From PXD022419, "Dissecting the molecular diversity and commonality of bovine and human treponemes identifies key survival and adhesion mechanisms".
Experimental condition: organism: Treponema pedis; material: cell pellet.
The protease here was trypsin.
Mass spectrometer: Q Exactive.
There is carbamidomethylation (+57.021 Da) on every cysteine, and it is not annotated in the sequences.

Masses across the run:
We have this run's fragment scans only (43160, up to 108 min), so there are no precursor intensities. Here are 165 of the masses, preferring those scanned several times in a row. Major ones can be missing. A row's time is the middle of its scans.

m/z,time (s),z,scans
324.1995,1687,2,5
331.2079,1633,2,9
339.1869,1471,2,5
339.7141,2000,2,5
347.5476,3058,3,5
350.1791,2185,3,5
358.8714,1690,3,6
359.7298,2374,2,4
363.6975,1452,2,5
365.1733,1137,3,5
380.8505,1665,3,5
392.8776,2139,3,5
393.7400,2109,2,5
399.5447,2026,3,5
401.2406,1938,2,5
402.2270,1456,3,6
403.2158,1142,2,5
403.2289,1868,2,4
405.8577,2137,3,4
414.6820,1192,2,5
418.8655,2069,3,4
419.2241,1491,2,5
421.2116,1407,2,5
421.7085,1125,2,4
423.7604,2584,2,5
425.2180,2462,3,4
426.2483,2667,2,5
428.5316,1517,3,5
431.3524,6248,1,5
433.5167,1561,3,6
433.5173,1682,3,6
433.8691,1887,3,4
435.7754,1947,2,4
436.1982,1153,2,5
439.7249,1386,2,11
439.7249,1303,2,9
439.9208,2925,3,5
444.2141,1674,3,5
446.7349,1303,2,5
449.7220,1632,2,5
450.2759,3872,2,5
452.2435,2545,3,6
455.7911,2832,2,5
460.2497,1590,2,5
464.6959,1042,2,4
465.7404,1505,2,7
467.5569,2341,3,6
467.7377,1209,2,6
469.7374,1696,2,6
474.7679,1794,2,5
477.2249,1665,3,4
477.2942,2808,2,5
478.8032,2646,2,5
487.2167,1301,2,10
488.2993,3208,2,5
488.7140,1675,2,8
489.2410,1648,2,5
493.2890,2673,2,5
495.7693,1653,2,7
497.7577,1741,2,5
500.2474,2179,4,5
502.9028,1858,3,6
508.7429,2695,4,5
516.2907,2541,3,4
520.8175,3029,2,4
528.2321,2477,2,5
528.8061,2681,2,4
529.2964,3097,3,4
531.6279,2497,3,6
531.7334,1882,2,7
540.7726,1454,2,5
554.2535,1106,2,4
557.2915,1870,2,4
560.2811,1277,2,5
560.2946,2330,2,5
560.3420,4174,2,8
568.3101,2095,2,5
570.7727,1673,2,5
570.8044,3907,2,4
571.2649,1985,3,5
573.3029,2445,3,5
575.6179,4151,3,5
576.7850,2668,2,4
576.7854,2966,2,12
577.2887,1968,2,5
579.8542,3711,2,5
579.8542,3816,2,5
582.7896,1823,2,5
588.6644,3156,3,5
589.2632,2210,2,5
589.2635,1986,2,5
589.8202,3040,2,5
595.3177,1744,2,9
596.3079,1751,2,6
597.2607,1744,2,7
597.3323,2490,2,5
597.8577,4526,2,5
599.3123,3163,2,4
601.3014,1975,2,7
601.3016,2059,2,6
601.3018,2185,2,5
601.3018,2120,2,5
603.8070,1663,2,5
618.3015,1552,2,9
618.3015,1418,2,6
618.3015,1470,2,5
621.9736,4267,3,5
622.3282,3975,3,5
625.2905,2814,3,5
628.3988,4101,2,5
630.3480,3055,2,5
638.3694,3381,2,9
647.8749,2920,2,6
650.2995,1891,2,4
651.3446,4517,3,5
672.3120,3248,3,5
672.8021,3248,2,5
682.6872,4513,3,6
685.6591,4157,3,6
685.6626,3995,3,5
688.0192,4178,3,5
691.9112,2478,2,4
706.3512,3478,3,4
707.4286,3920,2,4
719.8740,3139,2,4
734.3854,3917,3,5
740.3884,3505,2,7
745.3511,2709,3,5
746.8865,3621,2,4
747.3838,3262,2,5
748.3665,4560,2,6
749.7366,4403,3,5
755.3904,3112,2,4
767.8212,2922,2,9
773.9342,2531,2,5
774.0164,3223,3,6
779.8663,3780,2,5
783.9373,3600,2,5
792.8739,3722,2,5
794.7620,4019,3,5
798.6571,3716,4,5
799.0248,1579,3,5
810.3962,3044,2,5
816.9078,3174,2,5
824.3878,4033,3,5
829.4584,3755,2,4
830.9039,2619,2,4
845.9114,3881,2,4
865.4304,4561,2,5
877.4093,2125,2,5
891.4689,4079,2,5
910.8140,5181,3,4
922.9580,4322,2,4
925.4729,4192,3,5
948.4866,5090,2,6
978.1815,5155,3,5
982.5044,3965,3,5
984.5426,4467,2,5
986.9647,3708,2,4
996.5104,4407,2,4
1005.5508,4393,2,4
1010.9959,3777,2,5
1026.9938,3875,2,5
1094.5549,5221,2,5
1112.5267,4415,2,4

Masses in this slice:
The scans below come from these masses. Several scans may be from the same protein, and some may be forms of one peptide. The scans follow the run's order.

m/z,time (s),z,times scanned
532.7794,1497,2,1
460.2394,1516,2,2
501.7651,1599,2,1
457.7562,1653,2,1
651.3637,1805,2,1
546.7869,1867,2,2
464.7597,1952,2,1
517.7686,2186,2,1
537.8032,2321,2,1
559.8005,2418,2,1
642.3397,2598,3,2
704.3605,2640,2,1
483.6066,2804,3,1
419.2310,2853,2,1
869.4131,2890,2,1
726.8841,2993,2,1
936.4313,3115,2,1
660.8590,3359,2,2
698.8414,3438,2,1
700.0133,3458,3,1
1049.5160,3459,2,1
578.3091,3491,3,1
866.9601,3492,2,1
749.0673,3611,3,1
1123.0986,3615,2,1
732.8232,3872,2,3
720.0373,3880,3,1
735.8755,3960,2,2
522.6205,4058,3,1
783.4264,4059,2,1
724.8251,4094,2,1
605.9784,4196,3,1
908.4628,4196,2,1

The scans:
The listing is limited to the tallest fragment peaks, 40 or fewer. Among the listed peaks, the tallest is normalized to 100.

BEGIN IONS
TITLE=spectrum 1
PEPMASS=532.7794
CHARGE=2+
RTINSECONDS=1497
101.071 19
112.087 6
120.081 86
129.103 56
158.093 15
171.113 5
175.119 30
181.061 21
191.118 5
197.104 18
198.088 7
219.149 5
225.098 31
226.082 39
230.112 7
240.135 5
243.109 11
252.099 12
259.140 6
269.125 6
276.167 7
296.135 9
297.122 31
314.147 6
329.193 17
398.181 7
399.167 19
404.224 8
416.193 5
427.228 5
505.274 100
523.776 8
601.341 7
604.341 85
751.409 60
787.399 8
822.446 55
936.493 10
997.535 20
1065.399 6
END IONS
Peak labels: 175.119: y1 +R; 276.167: y2 +T; 404.224: y3 +Q; 505.274: y4 +T; 604.341: y5 +V; 751.409: y6 +F; 822.446: y7 +A; 936.493: y8 +N; 243.109: b2 +QN; 314.147: b3 +A; 158.093: y1-NH3; 259.140: y2-NH3; 225.098: b2-H2O; 226.082: b2-NH3; 296.135: b3-H2O; 297.122: b3-NH3; 101.071: a1; 523.776: precursor-H2O 2+; 230.112: TQ internal; 112.087: imm R-NH3; 120.081: imm F
Candidates:
* QNAFVTQTR (0.99)
From: Uncharacterized protein (TPE_0320, S6A2M9, Treponema pedis)

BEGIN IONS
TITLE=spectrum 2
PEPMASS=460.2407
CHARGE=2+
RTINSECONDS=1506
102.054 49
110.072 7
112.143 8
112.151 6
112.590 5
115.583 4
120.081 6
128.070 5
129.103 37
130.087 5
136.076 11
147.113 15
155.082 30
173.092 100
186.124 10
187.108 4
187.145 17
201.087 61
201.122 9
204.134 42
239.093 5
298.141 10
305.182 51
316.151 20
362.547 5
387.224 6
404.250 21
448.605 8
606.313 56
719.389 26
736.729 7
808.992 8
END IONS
Peak labels: 147.113: y1 +K; 204.134: y2 +G; 305.182: y3 +T; 404.250: y4 +V; 606.313: y6 +SD; 719.389: y7 +L; 201.087: b2 +AE; 129.103: y1-H2O; 130.087: y1-NH3; 186.124: y2-H2O; 187.108: y2-NH3; 387.224: y4-NH3; 173.092: a2; 201.122: LS internal; 298.141: LSD-H2O internal; 316.151: LSD internal; 102.054: imm E
Candidates:
* AELSDVTGK (0.99)
From: Uncharacterized protein (TPE_0320, S6A2M9, Treponema pedis)

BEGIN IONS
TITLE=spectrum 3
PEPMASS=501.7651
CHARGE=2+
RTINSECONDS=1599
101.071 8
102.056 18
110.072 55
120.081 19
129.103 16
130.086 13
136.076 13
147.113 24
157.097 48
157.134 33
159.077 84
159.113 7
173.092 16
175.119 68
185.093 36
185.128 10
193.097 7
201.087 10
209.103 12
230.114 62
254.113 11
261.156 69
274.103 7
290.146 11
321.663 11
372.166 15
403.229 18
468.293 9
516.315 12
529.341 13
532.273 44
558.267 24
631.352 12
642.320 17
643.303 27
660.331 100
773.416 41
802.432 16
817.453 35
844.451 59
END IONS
Peak labels: 175.119: y1 +R; 290.146: y2 +D; 403.229: y3 +I; 532.273: y4 +E; 660.331: y5 +Q; 773.416: y6 +I; 844.451: y7 +A; 159.077: b2 +SA; 230.114: b3 +A; 642.320: y5-H2O; 643.303: y5-NH3; 321.663: y5-H2O 2+; 157.134: AI-CO internal; 185.128: AI internal; 101.071: imm Q; 102.056: imm E
Candidates:
* SAAIQEIDR (0.99)
From: Uncharacterized protein (TPE_0320, S6A2M9, Treponema pedis)

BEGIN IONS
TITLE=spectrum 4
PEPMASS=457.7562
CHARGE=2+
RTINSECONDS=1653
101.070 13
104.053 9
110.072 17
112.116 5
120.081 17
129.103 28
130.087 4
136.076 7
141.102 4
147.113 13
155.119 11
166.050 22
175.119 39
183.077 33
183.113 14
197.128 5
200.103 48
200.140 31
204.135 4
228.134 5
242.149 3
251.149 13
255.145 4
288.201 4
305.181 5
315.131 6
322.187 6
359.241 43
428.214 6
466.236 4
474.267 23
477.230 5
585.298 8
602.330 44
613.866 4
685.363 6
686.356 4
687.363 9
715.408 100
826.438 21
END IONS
Peak labels: 175.119: y1 +R; 288.201: y2 +I; 359.241: y3 +A; 474.267: y4 +D; 602.330: y5 +Q; 715.408: y6 +L; 200.103: b2 +AQ; 585.298: y5-NH3; 826.438: y7-NH3; 183.077: b2-NH3; 242.149: QL internal; 315.131: QDA internal; 428.214: LQDA internal; 101.070: imm Q
Candidates:
* AQLQDAIR (0.99)
From: Uncharacterized protein (TPE_0320, S6A2M9, Treponema pedis)

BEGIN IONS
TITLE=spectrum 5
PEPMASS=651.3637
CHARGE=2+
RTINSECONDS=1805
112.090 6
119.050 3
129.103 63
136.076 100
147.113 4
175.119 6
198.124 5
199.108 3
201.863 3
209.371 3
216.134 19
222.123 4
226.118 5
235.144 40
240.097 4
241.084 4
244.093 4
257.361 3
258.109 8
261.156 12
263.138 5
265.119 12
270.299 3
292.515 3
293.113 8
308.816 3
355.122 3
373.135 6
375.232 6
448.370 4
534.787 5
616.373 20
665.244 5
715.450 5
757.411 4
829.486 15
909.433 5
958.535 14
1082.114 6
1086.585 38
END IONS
Peak labels: 175.119: y1 +R; 375.232: y3 +LS; 616.373: y5 +LQ; 715.450: y6 +V; 829.486: y7 +N; 958.535: y8 +E; 1086.585: y9 +Q; 216.134: b2 +SK; 534.787: y9-H2O 2+; 198.124: b2-H2O; 199.108: b2-NH3
Candidates:
* SKQENVLQLSR (0.99)
From: Uncharacterized protein (TPE_0320, S6A2M9, Treponema pedis)

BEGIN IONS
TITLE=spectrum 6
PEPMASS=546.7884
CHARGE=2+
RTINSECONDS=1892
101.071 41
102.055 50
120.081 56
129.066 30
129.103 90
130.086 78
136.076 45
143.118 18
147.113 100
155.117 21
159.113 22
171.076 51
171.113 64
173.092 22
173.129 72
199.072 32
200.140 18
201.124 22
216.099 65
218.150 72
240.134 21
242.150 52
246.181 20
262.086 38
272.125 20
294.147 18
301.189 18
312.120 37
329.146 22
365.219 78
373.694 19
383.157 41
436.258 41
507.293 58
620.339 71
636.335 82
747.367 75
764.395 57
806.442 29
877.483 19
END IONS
Peak labels: 147.113: y1 +K; 218.150: y2 +A; 365.219: y3 +F; 436.258: y4 +A; 507.293: y5 +A; 636.335: y6 +E; 764.395: y7 +Q; 877.483: y8 +L; 129.066: b2 +AG; 216.099: b3 +S; 129.103: y1-H2O; 130.086: y1-NH3; 200.140: y2-H2O; 201.124: y2-NH3; 747.367: y7-NH3; 373.694: y7-H2O 2+; 101.071: a2; 242.150: LQ internal; 272.125: EAA internal; 329.146: QEA internal; 102.055: imm E; 120.081: imm F
Candidates:
* AGSLQEAAFAK (0.99)
From: Uncharacterized protein (TPE_0320, S6A2M9, Treponema pedis)

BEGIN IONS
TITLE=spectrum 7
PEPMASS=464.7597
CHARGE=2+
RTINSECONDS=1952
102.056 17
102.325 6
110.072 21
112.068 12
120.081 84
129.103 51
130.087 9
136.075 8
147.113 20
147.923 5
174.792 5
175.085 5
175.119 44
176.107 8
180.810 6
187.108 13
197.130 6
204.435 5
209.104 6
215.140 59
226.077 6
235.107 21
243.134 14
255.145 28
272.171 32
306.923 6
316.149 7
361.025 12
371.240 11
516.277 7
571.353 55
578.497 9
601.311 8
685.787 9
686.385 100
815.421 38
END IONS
Peak labels: 175.119: y1 +R; 272.171: y2 +P; 371.240: y3 +V; 571.353: y5 +SI; 686.385: y6 +D; 815.421: y7 +E; 243.134: b2 +LE; 255.145: y2-NH3; 215.140: a2; 197.130: VP internal; 316.149: DSI internal; 102.056: imm E
Candidates:
* LEDSIVPR (0.99)
From: Uncharacterized protein (TPE_0320, S6A2M9, Treponema pedis)

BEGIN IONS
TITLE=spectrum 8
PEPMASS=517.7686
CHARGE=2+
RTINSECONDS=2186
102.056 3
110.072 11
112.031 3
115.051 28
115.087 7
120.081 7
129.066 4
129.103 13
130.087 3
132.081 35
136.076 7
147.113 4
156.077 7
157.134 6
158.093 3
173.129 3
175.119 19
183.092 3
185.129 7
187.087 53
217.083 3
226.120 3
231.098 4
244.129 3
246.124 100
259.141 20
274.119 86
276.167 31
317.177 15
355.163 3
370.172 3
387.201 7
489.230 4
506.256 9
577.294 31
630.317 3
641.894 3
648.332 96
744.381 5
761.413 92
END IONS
Peak labels: 175.119: y1 +R; 276.167: y2 +T; 506.256: y4 +TE; 577.294: y5 +A; 648.332: y6 +A; 761.413: y7 +L; 274.119: b2 +SW; 387.201: b3 +L; 630.317: b6 +AAT; 158.093: y1-NH3; 259.141: y2-NH3; 489.230: y4-NH3; 744.381: y7-NH3; 246.124: a2; 157.134: LA-CO internal; 185.129: LA internal; 226.120: AAT-H2O internal; 231.098: TE internal; 244.129: AAT internal; 102.056: imm E
Candidates:
* SWLAATETR (0.99)
From: Uncharacterized protein (TPE_0320, S6A2M9, Treponema pedis)

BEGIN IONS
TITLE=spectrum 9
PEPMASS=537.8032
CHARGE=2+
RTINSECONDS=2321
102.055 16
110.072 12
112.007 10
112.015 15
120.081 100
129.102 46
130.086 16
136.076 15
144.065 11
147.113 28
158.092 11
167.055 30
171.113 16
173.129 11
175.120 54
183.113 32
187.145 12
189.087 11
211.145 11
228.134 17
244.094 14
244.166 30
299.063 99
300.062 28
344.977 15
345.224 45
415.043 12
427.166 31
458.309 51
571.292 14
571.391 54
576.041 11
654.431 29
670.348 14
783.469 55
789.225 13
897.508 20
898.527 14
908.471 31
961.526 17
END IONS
Peak labels: 175.120: y1 +R; 345.224: y3 +AV; 458.309: y4 +L; 571.391: y5 +I; 961.526: y8 +NEM[+15.9949]; 228.134: b2 +IN; 158.092: y1-NH3; 654.431: y6-CH4SO; 783.469: y7-CH4SO; 897.508: y8-CH4SO; 102.055: imm E
Candidates:
* INEM[+15.9949]ILAVR (0.99)
From: Uncharacterized protein (TPE_0320, S6A2M9, Treponema pedis)

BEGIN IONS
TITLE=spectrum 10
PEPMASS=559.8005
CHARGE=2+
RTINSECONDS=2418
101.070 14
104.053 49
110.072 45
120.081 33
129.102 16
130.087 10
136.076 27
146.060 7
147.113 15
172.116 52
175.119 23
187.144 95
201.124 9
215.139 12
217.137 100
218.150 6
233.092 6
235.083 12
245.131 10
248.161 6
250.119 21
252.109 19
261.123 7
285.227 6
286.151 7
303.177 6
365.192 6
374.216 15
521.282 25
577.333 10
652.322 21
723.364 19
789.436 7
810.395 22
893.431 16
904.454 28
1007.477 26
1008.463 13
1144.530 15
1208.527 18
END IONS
Peak labels: 147.113: y1 +K; 789.436: y7; 904.454: y8 +D; 215.139: b2 +TI; 129.102: y1-H2O; 130.087: y1-NH3; 187.144: a2
Candidates:
* TIDASIEELK (0.90)
From: Uncharacterized protein (TPE_0320, S6A2M9, Treponema pedis)
Further peaks fit a co-eluting peptide: MIINHNM[+15.9949]SAMFAQR/3 at m/z 560.60, with 175.119: y1; 245.131: b2; 303.177: y2; 374.216: y3; 521.282: y4; 652.322: y5; 723.364: b6; 810.395: y7; 1208.527: y10

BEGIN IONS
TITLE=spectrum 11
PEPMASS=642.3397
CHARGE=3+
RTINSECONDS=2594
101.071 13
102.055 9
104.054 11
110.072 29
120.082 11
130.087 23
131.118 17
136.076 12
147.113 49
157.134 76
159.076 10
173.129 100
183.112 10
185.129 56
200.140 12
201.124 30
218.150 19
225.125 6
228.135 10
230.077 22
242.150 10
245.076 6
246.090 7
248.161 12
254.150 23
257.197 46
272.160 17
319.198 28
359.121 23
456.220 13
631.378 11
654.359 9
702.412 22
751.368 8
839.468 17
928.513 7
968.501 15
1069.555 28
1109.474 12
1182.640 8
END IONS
Peak labels: 147.113: y1 +K; 218.150: y2 +A; 319.198: y3 +T; 631.378: y6 +AQI; 702.412: y7 +A; 839.468: y8 +H; 968.501: y9 +E; 1069.555: y10 +T; 1182.640: y11 +L; 185.129: b2 +IA; 272.160: b3 +S; 130.087: y1-NH3; 200.140: y2-H2O; 201.124: y2-NH3; 254.150: b3-H2O; 157.134: a2; 159.076: AS internal; 228.135: IN internal; 230.077: ND internal; 242.150: QI internal; 245.076: DE internal; 359.121: NDE internal; 101.071: imm Q; 102.055: imm E; 110.072: imm H
Candidates:
* IASINDELTEHAAQITAK (0.99)
From: Uncharacterized protein (TPE_0320, S6A2M9, Treponema pedis)

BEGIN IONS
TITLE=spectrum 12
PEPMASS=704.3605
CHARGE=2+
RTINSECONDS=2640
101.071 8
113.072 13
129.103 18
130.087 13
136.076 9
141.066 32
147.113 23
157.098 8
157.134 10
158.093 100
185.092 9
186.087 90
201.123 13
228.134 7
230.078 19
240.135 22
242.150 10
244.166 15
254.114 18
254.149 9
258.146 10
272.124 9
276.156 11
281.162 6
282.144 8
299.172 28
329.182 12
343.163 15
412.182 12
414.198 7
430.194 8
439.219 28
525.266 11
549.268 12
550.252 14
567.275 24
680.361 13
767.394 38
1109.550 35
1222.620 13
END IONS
Peak labels: 147.113: y1 +K; 276.156: y2 +E; 439.219: y3 +Y; 567.275: y4 +Q; 680.361: y5 +L; 767.394: y6 +S; 1109.550: y9 +DNL; 186.087: b2 +NA; 299.172: b3 +I; 414.198: b4 +D; 129.103: y1-H2O; 130.087: y1-NH3; 258.146: y2-H2O; 549.268: y4-H2O; 550.252: y4-NH3; 281.162: b3-H2O; 282.144: b3-NH3; 158.093: a2; 201.123: LS internal; 228.134: NL internal; 230.078: DN internal; 242.150: LQ internal; 329.182: SLQ internal; 343.163: IDN internal; 430.194: DNLS internal; 101.071: imm Q; 136.076: imm Y
Candidates:
* NAIDNLSLQYEK (0.99)
From: Uncharacterized protein (TPE_0320, S6A2M9, Treponema pedis)

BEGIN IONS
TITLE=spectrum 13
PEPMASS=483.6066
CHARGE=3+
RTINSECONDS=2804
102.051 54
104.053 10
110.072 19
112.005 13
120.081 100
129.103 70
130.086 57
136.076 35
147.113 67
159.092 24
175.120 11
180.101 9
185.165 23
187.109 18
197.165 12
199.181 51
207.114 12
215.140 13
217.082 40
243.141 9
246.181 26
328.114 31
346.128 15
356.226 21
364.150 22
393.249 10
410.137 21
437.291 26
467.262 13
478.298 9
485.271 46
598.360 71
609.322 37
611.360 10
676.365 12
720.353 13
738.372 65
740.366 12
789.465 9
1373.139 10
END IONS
Peak labels: 147.113: y1 +K; 246.181: y2 +V; 393.249: y3 +F; 609.322: y5 +SE; 738.372: y6 +E; 243.141: b2 +KN; 356.226: b3 +I; 485.271: b4 +E; 598.360: b5 +L; 129.103: y1-H2O; 130.086: y1-NH3; 720.353: y6-H2O; 467.262: b4-H2O; 217.082: ES internal; 364.150: SEF internal; 120.081: imm F
Candidates:
* KNIELLESEFVK (0.99)
From: Uncharacterized protein (TPE_0320, S6A2M9, Treponema pedis)

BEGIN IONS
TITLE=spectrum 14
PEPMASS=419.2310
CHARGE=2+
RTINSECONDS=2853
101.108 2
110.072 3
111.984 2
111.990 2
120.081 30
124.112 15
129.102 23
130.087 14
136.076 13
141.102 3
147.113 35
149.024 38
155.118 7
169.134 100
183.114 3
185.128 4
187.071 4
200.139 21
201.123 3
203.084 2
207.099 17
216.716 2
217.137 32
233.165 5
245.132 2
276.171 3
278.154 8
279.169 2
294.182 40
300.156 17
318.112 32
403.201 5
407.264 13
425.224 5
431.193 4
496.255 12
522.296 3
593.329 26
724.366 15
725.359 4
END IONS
Peak labels: 147.113: y1 +K; 294.182: y2 +F; 407.264: y3 +L; 522.296: y4 +D; 593.329: y5 +A; 724.366: y6 +M; 245.132: b2 +LM; 431.193: b4 +AD; 129.102: y1-H2O; 130.087: y1-NH3; 276.171: y2-H2O; 217.137: a2; 403.201: a4; 300.156: ADL internal; 318.112: MAD internal; 101.108: imm K; 120.081: imm F
Candidates:
* LMADLFK (0.99)
From: Uncharacterized protein (TPE_0320, S6A2M9, Treponema pedis)

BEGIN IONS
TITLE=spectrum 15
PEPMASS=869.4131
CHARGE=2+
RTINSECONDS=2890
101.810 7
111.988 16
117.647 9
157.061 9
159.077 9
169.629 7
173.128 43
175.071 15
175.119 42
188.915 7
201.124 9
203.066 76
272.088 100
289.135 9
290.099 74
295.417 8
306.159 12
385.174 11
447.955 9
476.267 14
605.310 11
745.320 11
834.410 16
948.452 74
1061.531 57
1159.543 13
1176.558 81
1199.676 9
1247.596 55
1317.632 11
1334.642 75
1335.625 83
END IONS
Peak labels: 175.119: y1 +R; 306.159: y2 +M; 476.267: y4 +AV; 605.310: y5 +E; 834.410: y7 +QT; 948.452: y8 +N; 1061.531: y9 +L; 1176.558: y10 +D; 1247.596: y11 +A; 1334.642: y12 +S; 203.066: b2 +SD; 290.099: b3 +S; 289.135: y2-NH3; 1159.543: y10-NH3; 1317.632: y12-NH3; 272.088: b3-H2O; 385.174: b4-H2O; 175.071: a2; 159.077: SA internal; 173.128: SL-CO internal; 201.124: SL internal
Candidates:
* SDSLSADLNQTEAVMR selected as M+1 (0.99)
From: Uncharacterized protein (TPE_0320, S6A2M9, Treponema pedis)

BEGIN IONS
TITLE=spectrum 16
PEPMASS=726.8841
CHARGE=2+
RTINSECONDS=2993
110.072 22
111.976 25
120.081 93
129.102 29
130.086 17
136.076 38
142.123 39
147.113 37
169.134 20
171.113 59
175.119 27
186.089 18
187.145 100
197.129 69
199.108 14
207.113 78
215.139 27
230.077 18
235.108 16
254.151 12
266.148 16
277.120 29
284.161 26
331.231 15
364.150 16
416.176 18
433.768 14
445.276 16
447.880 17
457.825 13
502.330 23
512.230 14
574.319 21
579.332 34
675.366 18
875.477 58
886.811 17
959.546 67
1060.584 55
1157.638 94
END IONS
Peak labels: 147.113: y1 +K; 331.231: y3 +AI; 445.276: y4 +N; 574.319: y5 +E; 675.366: y6 +T; 875.477: y8 +SL; 215.139: b2 +IT; 129.102: y1-H2O; 130.086: y1-NH3; 197.129: b2-H2O; 284.161: b3-H2O; 187.145: a2; 364.150: SFE internal; 416.176: TENA internal; 120.081: imm F
Candidates:
* ITSFESLTENAIK (0.99)
From: Uncharacterized protein (TPE_0320, S6A2M9, Treponema pedis)

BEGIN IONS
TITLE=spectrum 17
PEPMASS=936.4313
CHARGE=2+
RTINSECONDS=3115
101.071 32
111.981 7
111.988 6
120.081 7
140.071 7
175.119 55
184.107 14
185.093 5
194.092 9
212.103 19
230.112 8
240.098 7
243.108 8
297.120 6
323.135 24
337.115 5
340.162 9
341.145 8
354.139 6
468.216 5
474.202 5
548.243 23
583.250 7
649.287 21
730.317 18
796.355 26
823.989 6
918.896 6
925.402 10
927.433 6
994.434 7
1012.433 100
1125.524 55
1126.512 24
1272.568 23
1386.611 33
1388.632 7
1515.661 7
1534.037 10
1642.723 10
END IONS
Peak labels: 175.119: y1 +R; 548.243: y5; 649.287: y6 +T; 796.355: y7 +F; 925.402: y8 +E; 1012.433: y9 +S; 1125.524: y10 +L; 1272.568: y11 +F; 1386.611: y12 +N; 1642.723: y14 +QQ; 230.112: b2 +QT; 474.202: y4-NH3; 994.434: y9-H2O; 212.103: b2-H2O; 340.162: b3-H2O; 341.145: b3-NH3; 468.216: b4-H2O; 583.250: b5-NH3; 730.317: b6-NH3; 101.071: a1; 927.433: precursor-H2O 2+; 243.108: QN internal; 120.081: imm F
Candidates:
* QTQQNFLSEFTGNSDR (0.99)
From: Uncharacterized protein (TPE_0320, S6A2M9, Treponema pedis)

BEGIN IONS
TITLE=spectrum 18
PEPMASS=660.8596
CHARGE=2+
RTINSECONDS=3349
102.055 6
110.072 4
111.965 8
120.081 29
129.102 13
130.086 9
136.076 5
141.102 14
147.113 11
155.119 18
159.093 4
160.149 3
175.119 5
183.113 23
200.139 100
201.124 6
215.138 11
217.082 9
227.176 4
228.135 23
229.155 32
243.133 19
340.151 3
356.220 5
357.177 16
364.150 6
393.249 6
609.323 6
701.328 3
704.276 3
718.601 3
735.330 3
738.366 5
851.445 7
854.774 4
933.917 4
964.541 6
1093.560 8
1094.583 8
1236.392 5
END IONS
Against scan 13, the neutral mass is about 128.09 Da lighter. Recurring here: scan 13's y1, y3, y5 and y6. Shifted by that mass: that scan's b3 to 228.135 (b2 here), b4 to 357.177 (b3 here).
Peak labels: 147.113: y1 +K; 393.249: y3 +FV; 609.323: y5 +SE; 738.366: y6 +E; 851.445: y7 +L; 964.541: y8 +L; 1093.560: y9 +E; 228.135: b2 +NI; 357.177: b3 +E; 129.102: y1-H2O; 130.086: y1-NH3; 229.155: y2-NH3; 340.151: b3-NH3; 200.139: a2; 215.138: IE-CO internal; 217.082: ES internal; 227.176: LL internal; 243.133: IE internal; 356.220: IEL internal; 364.150: SEF internal; 102.055: imm E; 120.081: imm F
Candidates:
* NIELLESEFVK (0.99)
From: Uncharacterized protein (TPE_0320, S6A2M9, Treponema pedis)

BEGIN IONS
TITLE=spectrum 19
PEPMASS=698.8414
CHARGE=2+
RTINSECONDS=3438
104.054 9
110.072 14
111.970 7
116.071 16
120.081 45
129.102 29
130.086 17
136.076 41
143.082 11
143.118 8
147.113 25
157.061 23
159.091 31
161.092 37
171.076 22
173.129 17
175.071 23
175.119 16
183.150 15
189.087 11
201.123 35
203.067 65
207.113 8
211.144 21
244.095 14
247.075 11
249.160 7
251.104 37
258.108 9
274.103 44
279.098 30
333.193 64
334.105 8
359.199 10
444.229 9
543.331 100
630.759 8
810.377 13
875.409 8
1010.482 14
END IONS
Peak labels: 147.113: y1 +K; 333.193: y2 +W; 810.377: y6; 203.067: b2 +SD; 274.103: b3 +A; 129.102: y1-H2O; 130.086: y1-NH3; 444.229: y3-NH3; 175.071: a2; 120.081: imm F; 159.091: imm W
Candidates:
* SDAISLSFDQWK (0.99)
From: Uncharacterized protein (TPE_0320, S6A2M9, Treponema pedis)

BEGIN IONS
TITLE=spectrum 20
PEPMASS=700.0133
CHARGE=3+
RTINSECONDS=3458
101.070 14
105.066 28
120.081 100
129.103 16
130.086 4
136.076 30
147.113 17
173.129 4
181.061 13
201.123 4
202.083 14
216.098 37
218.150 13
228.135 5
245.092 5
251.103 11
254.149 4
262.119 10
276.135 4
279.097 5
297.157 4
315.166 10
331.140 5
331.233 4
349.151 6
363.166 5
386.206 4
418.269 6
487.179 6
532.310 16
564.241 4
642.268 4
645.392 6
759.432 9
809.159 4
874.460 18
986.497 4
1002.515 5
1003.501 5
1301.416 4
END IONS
Peak labels: 147.113: y1 +K; 218.150: y2 +A; 331.233: y3 +L; 418.269: y4 +S; 532.310: y5 +N; 645.392: y6 +I; 759.432: y7 +N; 874.460: y8 +D; 1002.515: y9 +Q; 216.098: b2 +SQ; 363.166: b3 +F; 564.241: b5 +NS; 129.103: y1-H2O; 130.086: y1-NH3; 201.123: y2-NH3; 202.083: NS internal; 228.135: NI internal; 262.119: FN internal; 276.135: QF internal; 297.157: NSL-H2O internal; 315.166: NSL internal; 331.140: FNS-H2O internal; 349.151: FNS internal; 386.206: NSLA internal; 101.070: imm Q; 120.081: imm F
Candidates:
* SQFNSLASNFQDNINSLAK (0.99)
From: Uncharacterized protein (TPE_0320, S6A2M9, Treponema pedis)

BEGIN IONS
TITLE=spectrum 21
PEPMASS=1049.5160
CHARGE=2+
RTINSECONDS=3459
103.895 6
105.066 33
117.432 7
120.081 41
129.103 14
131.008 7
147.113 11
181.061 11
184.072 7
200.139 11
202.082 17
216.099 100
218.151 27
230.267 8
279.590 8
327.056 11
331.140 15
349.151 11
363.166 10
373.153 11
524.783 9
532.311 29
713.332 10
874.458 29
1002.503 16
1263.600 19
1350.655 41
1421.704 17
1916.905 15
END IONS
The same neutral mass as scan 20, at another charge and at about the same time. The peaks in common include scan 20's b2, b3, y1, y2, y5 and y8.
Peak labels: 147.113: y1 +K; 218.151: y2 +A; 532.311: y5 +NSL; 874.458: y8 +DNI; 1350.655: y12; 1421.704: y13 +A; 216.099: b2 +SQ; 363.166: b3 +F; 129.103: y1-H2O; 200.139: y2-H2O; 184.072: NS-H2O internal; 202.082: NS internal; 331.140: FNS-H2O internal; 349.151: FNS internal; 120.081: imm F
Candidates:
* SQFNSLASNFQDNINSLAK (0.99)
From: Uncharacterized protein (TPE_0320, S6A2M9, Treponema pedis)

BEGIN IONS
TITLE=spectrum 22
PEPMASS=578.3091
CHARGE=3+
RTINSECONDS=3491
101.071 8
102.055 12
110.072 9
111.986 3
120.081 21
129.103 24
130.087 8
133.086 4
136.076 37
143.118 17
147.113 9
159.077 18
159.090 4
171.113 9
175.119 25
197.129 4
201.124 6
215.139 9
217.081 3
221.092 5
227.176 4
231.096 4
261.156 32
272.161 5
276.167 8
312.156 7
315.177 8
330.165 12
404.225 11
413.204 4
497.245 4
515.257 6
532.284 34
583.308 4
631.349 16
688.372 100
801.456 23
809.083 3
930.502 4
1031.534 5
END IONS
Peak labels: 175.119: y1 +R; 276.167: y2 +T; 404.225: y3 +Q; 532.284: y4 +Q; 631.349: y5 +V; 688.372: y6 +G; 801.456: y7 +L; 930.502: y8 +E; 159.077: b2 +SA; 272.161: b3 +L; 515.257: y4-NH3; 583.308: b6-H2O; 143.118: LG-CO internal; 171.113: LG internal; 197.129: LT-H2O internal; 215.139: LT internal; 217.081: TD internal; 231.096: TE internal; 312.156: LTD-H2O internal; 330.165: LTD internal; 101.071: imm Q; 102.055: imm E
Candidates:
* SALTDLTTELGVQQTR (0.99)
From: Uncharacterized protein (TPE_0320, S6A2M9, Treponema pedis)

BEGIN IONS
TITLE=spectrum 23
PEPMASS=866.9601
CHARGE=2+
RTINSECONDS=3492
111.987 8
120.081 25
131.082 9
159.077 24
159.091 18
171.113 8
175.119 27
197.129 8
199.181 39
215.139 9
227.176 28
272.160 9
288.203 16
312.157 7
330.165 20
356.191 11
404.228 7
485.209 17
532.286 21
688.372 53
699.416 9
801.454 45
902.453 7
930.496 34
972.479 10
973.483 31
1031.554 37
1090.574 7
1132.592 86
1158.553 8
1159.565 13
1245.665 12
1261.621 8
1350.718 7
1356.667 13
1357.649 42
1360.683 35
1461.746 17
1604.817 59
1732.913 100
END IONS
Same neutral mass as scan 22, at another charge and at about the same time. The peaks in common include that scan's b2, b3, y1, y3, y4, y6, y7 and y8.
Peak labels: 175.119: y1 +R; 404.228: y3 +QT; 532.286: y4 +Q; 688.372: y6 +GV; 801.454: y7 +L; 930.496: y8 +E; 1031.554: y9 +T; 1132.592: y10 +T; 1245.665: y11 +L; 1360.683: y12 +D; 1461.746: y13 +T; 159.077: b2 +SA; 272.160: b3 +L; 131.082: a2; 1732.913: precursor; 171.113: LG internal; 197.129: LT-H2O internal; 215.139: LT internal; 312.157: LTD-H2O internal; 330.165: LTD internal; 356.191: VQQ internal
Candidates:
* SALTDLTTELGVQQTR (0.99)
From: Uncharacterized protein (TPE_0320, S6A2M9, Treponema pedis)

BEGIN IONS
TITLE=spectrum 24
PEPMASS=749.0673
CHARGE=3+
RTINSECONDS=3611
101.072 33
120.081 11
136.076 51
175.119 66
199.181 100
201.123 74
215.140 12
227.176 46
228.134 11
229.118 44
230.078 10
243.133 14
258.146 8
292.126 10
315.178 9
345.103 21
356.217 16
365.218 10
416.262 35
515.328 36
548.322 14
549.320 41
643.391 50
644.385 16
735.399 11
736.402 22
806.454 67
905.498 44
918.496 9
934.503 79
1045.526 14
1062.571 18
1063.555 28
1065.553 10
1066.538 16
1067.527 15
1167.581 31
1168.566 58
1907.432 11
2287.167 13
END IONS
Peak labels: 175.119: y1 +R; 416.262: y3 +QI; 515.328: y4 +V; 643.391: y5 +Q; 806.454: y6 +Y; 934.503: y7 +Q; 1062.571: y8 +Q; 1066.538: y18 2+; 227.176: b2 +II; 356.217: b3 +E; 1045.526: y8-NH3; 199.181: a2; 201.123: DL-CO internal; 215.140: LT internal; 228.134: QV internal; 229.118: DL internal; 230.078: ND internal; 243.133: IE internal; 258.146: TGV internal; 345.103: NDD internal; 101.072: imm Q; 136.076: imm Y
Candidates:
* IIELTGVNDDLQQYQVQIR (0.99)
From: Uncharacterized protein (TPE_0320, S6A2M9, Treponema pedis)

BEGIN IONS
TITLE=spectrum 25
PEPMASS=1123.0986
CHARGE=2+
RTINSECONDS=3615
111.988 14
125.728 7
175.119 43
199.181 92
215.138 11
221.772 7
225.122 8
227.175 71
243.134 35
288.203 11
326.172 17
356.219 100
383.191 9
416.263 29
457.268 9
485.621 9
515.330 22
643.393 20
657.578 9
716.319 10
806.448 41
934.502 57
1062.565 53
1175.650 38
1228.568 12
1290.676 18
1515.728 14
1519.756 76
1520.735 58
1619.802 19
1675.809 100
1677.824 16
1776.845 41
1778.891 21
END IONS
The same neutral mass as scan 24, in a different charge state and at about the same time. Recurring here: that scan's b3, y1, y3, y4, y5, y6, y7 and y8.
Peak labels: 175.119: y1 +R; 288.203: y2 +I; 416.263: y3 +Q; 515.330: y4 +V; 643.393: y5 +Q; 806.448: y6 +Y; 934.502: y7 +Q; 1062.565: y8 +Q; 1175.650: y9 +L; 1290.676: y10 +D; 1519.756: y12 +ND; 1675.809: y14 +GV; 227.175: b2 +II; 356.219: b3 +E; 199.181: a2; 215.138: LT internal; 225.122: IE-H2O internal; 243.134: IE internal; 457.268: IELT internal
Candidates:
* IIELTGVNDDLQQYQVQIR (0.99)
From: Uncharacterized protein (TPE_0320, S6A2M9, Treponema pedis)

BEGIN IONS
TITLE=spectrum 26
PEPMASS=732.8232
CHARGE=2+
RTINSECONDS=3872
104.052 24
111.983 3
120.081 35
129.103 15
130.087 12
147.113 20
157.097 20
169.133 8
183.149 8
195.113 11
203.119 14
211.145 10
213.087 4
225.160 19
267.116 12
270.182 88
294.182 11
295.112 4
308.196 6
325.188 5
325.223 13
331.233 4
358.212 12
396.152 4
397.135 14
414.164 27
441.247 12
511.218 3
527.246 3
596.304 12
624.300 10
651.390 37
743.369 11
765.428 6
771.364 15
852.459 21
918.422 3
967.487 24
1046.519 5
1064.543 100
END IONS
Peak labels: 147.113: y1 +K; 331.233: y3 +LA; 295.112: b2 +M[+15.9949]F; 129.103: y1-H2O; 130.087: y1-NH3; 267.116: a2; 396.152: a3; 104.052: imm M; 120.081: imm F
Candidates:
* M[+15.9949]FEDDFFADLAK (0.90)
From: Uncharacterized protein (TPE_0320, S6A2M9, Treponema pedis)

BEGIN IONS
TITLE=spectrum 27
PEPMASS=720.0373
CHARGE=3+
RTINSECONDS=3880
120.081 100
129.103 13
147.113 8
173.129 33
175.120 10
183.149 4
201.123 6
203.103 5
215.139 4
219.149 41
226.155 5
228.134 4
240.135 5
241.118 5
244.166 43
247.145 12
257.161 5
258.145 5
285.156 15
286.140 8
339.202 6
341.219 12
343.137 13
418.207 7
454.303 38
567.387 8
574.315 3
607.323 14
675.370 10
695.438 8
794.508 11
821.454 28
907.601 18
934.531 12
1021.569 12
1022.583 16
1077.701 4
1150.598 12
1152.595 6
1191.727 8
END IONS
Compared with scan 16, the neutral mass is about 705.34 Da heavier. Shared peaks include that scan's y1, y5 and y6.
Peak labels: 147.113: y1 +K; 574.315: y5; 675.370: y6 +T; 201.123: b2 +SL; 129.103: y1-H2O; 173.129: a2; 120.081: imm F
Candidates:
* SLFDDKITSFESLTENAIK (0.60)
* anything else (0.40)
From: Uncharacterized protein (TPE_0320, S6A2M9, Treponema pedis), if the peptide is right
Further peaks fit a co-eluting peptide: FVNGILVQLPLPK/2 at m/z 719.45, with 244.166: y2; 247.145: b2; 418.207: b4; 454.303: y4; 567.387: y5; 907.601: y8; 1077.701: y10

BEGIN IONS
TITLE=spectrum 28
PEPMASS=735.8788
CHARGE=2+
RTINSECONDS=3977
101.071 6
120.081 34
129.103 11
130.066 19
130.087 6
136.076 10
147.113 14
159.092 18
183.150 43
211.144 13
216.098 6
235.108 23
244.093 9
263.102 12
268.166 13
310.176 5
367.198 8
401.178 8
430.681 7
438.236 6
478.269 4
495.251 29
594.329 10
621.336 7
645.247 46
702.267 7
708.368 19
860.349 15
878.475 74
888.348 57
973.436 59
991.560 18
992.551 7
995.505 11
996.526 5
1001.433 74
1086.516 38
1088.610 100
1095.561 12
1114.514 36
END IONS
Peak labels: 147.113: y1 +K; 1095.561: y9; 263.102: b2 +DF; 129.103: y1-H2O; 130.087: y1-NH3; 621.336: y5-H2O; 235.108: a2; 101.071: imm Q; 120.081: imm F; 136.076: imm Y
Candidates:
* DFISQIQYDITK (0.90)
From: Uncharacterized protein (TPE_0320, S6A2M9, Treponema pedis)

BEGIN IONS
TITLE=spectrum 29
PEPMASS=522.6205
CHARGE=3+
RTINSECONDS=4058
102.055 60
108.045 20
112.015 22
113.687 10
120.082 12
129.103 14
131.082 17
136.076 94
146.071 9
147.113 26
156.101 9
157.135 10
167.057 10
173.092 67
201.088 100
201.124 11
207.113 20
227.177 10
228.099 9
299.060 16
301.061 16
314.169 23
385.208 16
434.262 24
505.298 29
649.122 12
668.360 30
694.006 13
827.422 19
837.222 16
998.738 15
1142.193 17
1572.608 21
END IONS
Peak labels: 147.113: y1 +K; 434.262: y4 +SSI; 505.298: y5 +A; 668.360: y6 +Y; 201.088: b2 +AE; 314.169: b3 +L; 129.103: y1-H2O; 173.092: a2; 201.124: IS internal; 227.177: LL internal; 102.055: imm E; 136.076: imm Y
Candidates:
* AELLAEISAYASSIK (0.90)
From: Uncharacterized protein (TPE_0320, S6A2M9, Treponema pedis)

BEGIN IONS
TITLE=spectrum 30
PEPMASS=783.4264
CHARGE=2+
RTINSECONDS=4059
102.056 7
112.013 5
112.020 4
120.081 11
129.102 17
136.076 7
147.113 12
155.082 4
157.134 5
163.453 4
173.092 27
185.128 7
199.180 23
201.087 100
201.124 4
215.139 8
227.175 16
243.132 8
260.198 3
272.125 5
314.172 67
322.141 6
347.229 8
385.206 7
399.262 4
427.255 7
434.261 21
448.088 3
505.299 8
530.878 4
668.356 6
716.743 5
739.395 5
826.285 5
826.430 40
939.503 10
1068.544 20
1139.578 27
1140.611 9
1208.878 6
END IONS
The same neutral mass as scan 29, at another charge and at about the same time. Recurring here: scan 29's b2, b3, y1, y4, y5 and y6.
Peak labels: 147.113: y1 +K; 260.198: y2 +I; 347.229: y3 +S; 434.261: y4 +S; 505.299: y5 +A; 668.356: y6 +Y; 739.395: y7 +A; 826.430: y8 +S; 939.503: y9 +I; 1068.544: y10 +E; 1139.578: y11 +A; 201.087: b2 +AE; 314.172: b3 +L; 427.255: b4 +L; 129.102: y1-H2O; 173.092: a2; 399.262: a4; 157.134: LA-CO internal; 185.128: LA internal; 199.180: LL-CO internal; 201.124: IS internal; 215.139: EL-CO internal; 227.175: LL internal; 243.132: EL internal; 322.141: SAY internal; 102.056: imm E; 136.076: imm Y
Candidates:
* AELLAEISAYASSIK (0.99)
From: Uncharacterized protein (TPE_0320, S6A2M9, Treponema pedis)

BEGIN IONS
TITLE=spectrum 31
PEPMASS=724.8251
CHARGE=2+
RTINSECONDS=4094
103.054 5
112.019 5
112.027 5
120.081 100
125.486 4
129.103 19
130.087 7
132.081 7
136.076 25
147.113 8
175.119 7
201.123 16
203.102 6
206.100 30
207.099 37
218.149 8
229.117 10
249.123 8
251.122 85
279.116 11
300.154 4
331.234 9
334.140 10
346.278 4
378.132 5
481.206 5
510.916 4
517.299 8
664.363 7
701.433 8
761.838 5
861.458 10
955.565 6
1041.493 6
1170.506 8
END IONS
Against scan 26, this peptide measures about 16.00 Da lighter. The peaks in common include scan 26's y1 and y3. Moved by the same mass: scan 26's b2 to 279.116.
Peak labels: 147.113: y1 +K; 218.149: y2 +A; 331.234: y3 +L; 517.299: y5 +AD; 664.363: y6 +F; 1041.493: y9 +DDF; 279.116: b2 +MF; 129.103: y1-H2O; 130.087: y1-NH3; 201.123: y2-NH3; 251.122: a2; 229.117: DL internal; 300.154: ADL internal; 334.140: FAD internal; 378.132: DDF internal; 481.206: DFFA internal; 120.081: imm F
Candidates:
* MFEDDFFADLAK (0.99)
From: Uncharacterized protein (TPE_0320, S6A2M9, Treponema pedis)

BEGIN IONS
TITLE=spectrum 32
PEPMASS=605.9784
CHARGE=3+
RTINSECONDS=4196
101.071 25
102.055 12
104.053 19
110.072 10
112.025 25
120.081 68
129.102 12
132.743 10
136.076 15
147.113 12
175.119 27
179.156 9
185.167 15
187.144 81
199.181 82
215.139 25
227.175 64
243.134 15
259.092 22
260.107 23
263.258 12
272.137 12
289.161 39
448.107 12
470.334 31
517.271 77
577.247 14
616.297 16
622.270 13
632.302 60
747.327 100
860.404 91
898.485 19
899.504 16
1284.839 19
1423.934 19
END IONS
Peak labels: 175.119: y1 +R; 289.161: y2 +N; 517.271: y4 +VE; 632.302: y5 +D; 747.327: y6 +D; 860.404: y7 +I; 227.175: b2 +IL; 616.297: b5 +EEM; 272.137: y2-NH3; 199.181: a2; 215.139: LE-CO internal; 243.134: LE internal; 259.092: EE internal; 260.107: MQ internal; 101.071: imm Q; 102.055: imm E; 104.053: imm M
Candidates:
* ILEEMQLVIDDVENR (0.99)
From: Uncharacterized protein (TPE_0320, S6A2M9, Treponema pedis)

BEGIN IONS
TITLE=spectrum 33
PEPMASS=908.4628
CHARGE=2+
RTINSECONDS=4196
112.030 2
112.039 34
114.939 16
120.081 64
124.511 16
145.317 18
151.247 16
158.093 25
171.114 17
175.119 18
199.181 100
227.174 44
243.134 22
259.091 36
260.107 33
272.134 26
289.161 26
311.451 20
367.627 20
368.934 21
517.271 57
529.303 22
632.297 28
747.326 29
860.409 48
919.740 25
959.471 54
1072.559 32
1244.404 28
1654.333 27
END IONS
Same neutral mass as scan 32, at another charge and at about the same time. Shared peaks include that scan's b2, y1, y2, y4, y5, y6 and y7.
Peak labels: 175.119: y1 +R; 289.161: y2 +N; 517.271: y4 +VE; 632.297: y5 +D; 747.326: y6 +D; 860.409: y7 +I; 959.471: y8 +V; 1072.559: y9 +L; 227.174: b2 +IL; 158.093: y1-NH3; 272.134: y2-NH3; 199.181: a2; 243.134: LE internal; 259.091: EE internal; 260.107: MQ internal
Candidates:
* ILEEMQLVIDDVENR (0.99)
From: Uncharacterized protein (TPE_0320, S6A2M9, Treponema pedis)

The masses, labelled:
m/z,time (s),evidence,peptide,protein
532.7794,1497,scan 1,QNAFVTQTR,Uncharacterized protein (S6A2M9)
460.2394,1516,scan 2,AELSDVTGK,Uncharacterized protein (S6A2M9)
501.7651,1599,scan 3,SAAIQEIDR,Uncharacterized protein (S6A2M9)
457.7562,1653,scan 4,AQLQDAIR,Uncharacterized protein (S6A2M9)
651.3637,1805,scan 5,SKQENVLQLSR,Uncharacterized protein (S6A2M9)
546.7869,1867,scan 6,AGSLQEAAFAK,Uncharacterized protein (S6A2M9)
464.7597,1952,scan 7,LEDSIVPR,Uncharacterized protein (S6A2M9)
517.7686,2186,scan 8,SWLAATETR,Uncharacterized protein (S6A2M9)
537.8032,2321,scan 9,INEM[+15.9949]ILAVR,Uncharacterized protein (S6A2M9)
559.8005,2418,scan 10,TIDASIEELK,Uncharacterized protein (S6A2M9)
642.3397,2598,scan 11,IASINDELTEHAAQITAK,Uncharacterized protein (S6A2M9)
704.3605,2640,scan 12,NAIDNLSLQYEK,Uncharacterized protein (S6A2M9)
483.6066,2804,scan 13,KNIELLESEFVK,Uncharacterized protein (S6A2M9)
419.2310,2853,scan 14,LMADLFK,Uncharacterized protein (S6A2M9)
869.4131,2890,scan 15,SDSLSADLNQTEAVMR selected as M+1,Uncharacterized protein (S6A2M9)
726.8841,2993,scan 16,ITSFESLTENAIK,Uncharacterized protein (S6A2M9)
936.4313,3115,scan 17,QTQQNFLSEFTGNSDR,Uncharacterized protein (S6A2M9)
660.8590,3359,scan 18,NIELLESEFVK,Uncharacterized protein (S6A2M9)
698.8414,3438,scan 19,SDAISLSFDQWK,Uncharacterized protein (S6A2M9)
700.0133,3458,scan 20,SQFNSLASNFQDNINSLAK,Uncharacterized protein (S6A2M9)
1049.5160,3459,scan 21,SQFNSLASNFQDNINSLAK,Uncharacterized protein (S6A2M9)
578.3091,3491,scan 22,SALTDLTTELGVQQTR,Uncharacterized protein (S6A2M9)
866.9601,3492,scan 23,SALTDLTTELGVQQTR,Uncharacterized protein (S6A2M9)
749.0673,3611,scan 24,IIELTGVNDDLQQYQVQIR,Uncharacterized protein (S6A2M9)
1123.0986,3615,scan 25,IIELTGVNDDLQQYQVQIR,Uncharacterized protein (S6A2M9)
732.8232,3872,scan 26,M[+15.9949]FEDDFFADLAK,Uncharacterized protein (S6A2M9)
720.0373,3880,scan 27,SLFDDKITSFESLTENAIK (uncertain),"Uncharacterized protein (S6A2M9), if the peptide is right"
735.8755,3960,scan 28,DFISQIQYDITK,Uncharacterized protein (S6A2M9)
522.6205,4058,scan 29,AELLAEISAYASSIK,Uncharacterized protein (S6A2M9)
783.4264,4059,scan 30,AELLAEISAYASSIK,Uncharacterized protein (S6A2M9)
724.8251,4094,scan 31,MFEDDFFADLAK,Uncharacterized protein (S6A2M9)
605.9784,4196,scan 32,ILEEMQLVIDDVENR,Uncharacterized protein (S6A2M9)
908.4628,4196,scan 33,ILEEMQLVIDDVENR,Uncharacterized protein (S6A2M9)

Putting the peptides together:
- Scans 1, 2, 3, 4, 5, 6, 7, 8, 9, 10, 11, 12, 13, 14, 15, 16, 17, 18, 19, 20, 21, 22, 23, 24, 25, 26, 28, 29, 30, 31, 32 and 33: 26 peptides of Uncharacterized protein (TPE_0320, S6A2M9, Treponema pedis). These scans cover residues 54-69, 95-103, 148-156, 179-193, 227-237, 288-299, 326-360, 403-433, 440-449, 462-473, 475-486, 586-593, 650-662, 697-714, 744-752, 784-792, 823-834, 854-865, 877-895, 999-1007, 1021-1027 and 1034-1052 of its 1081 residues. Scan 27 may belong here too.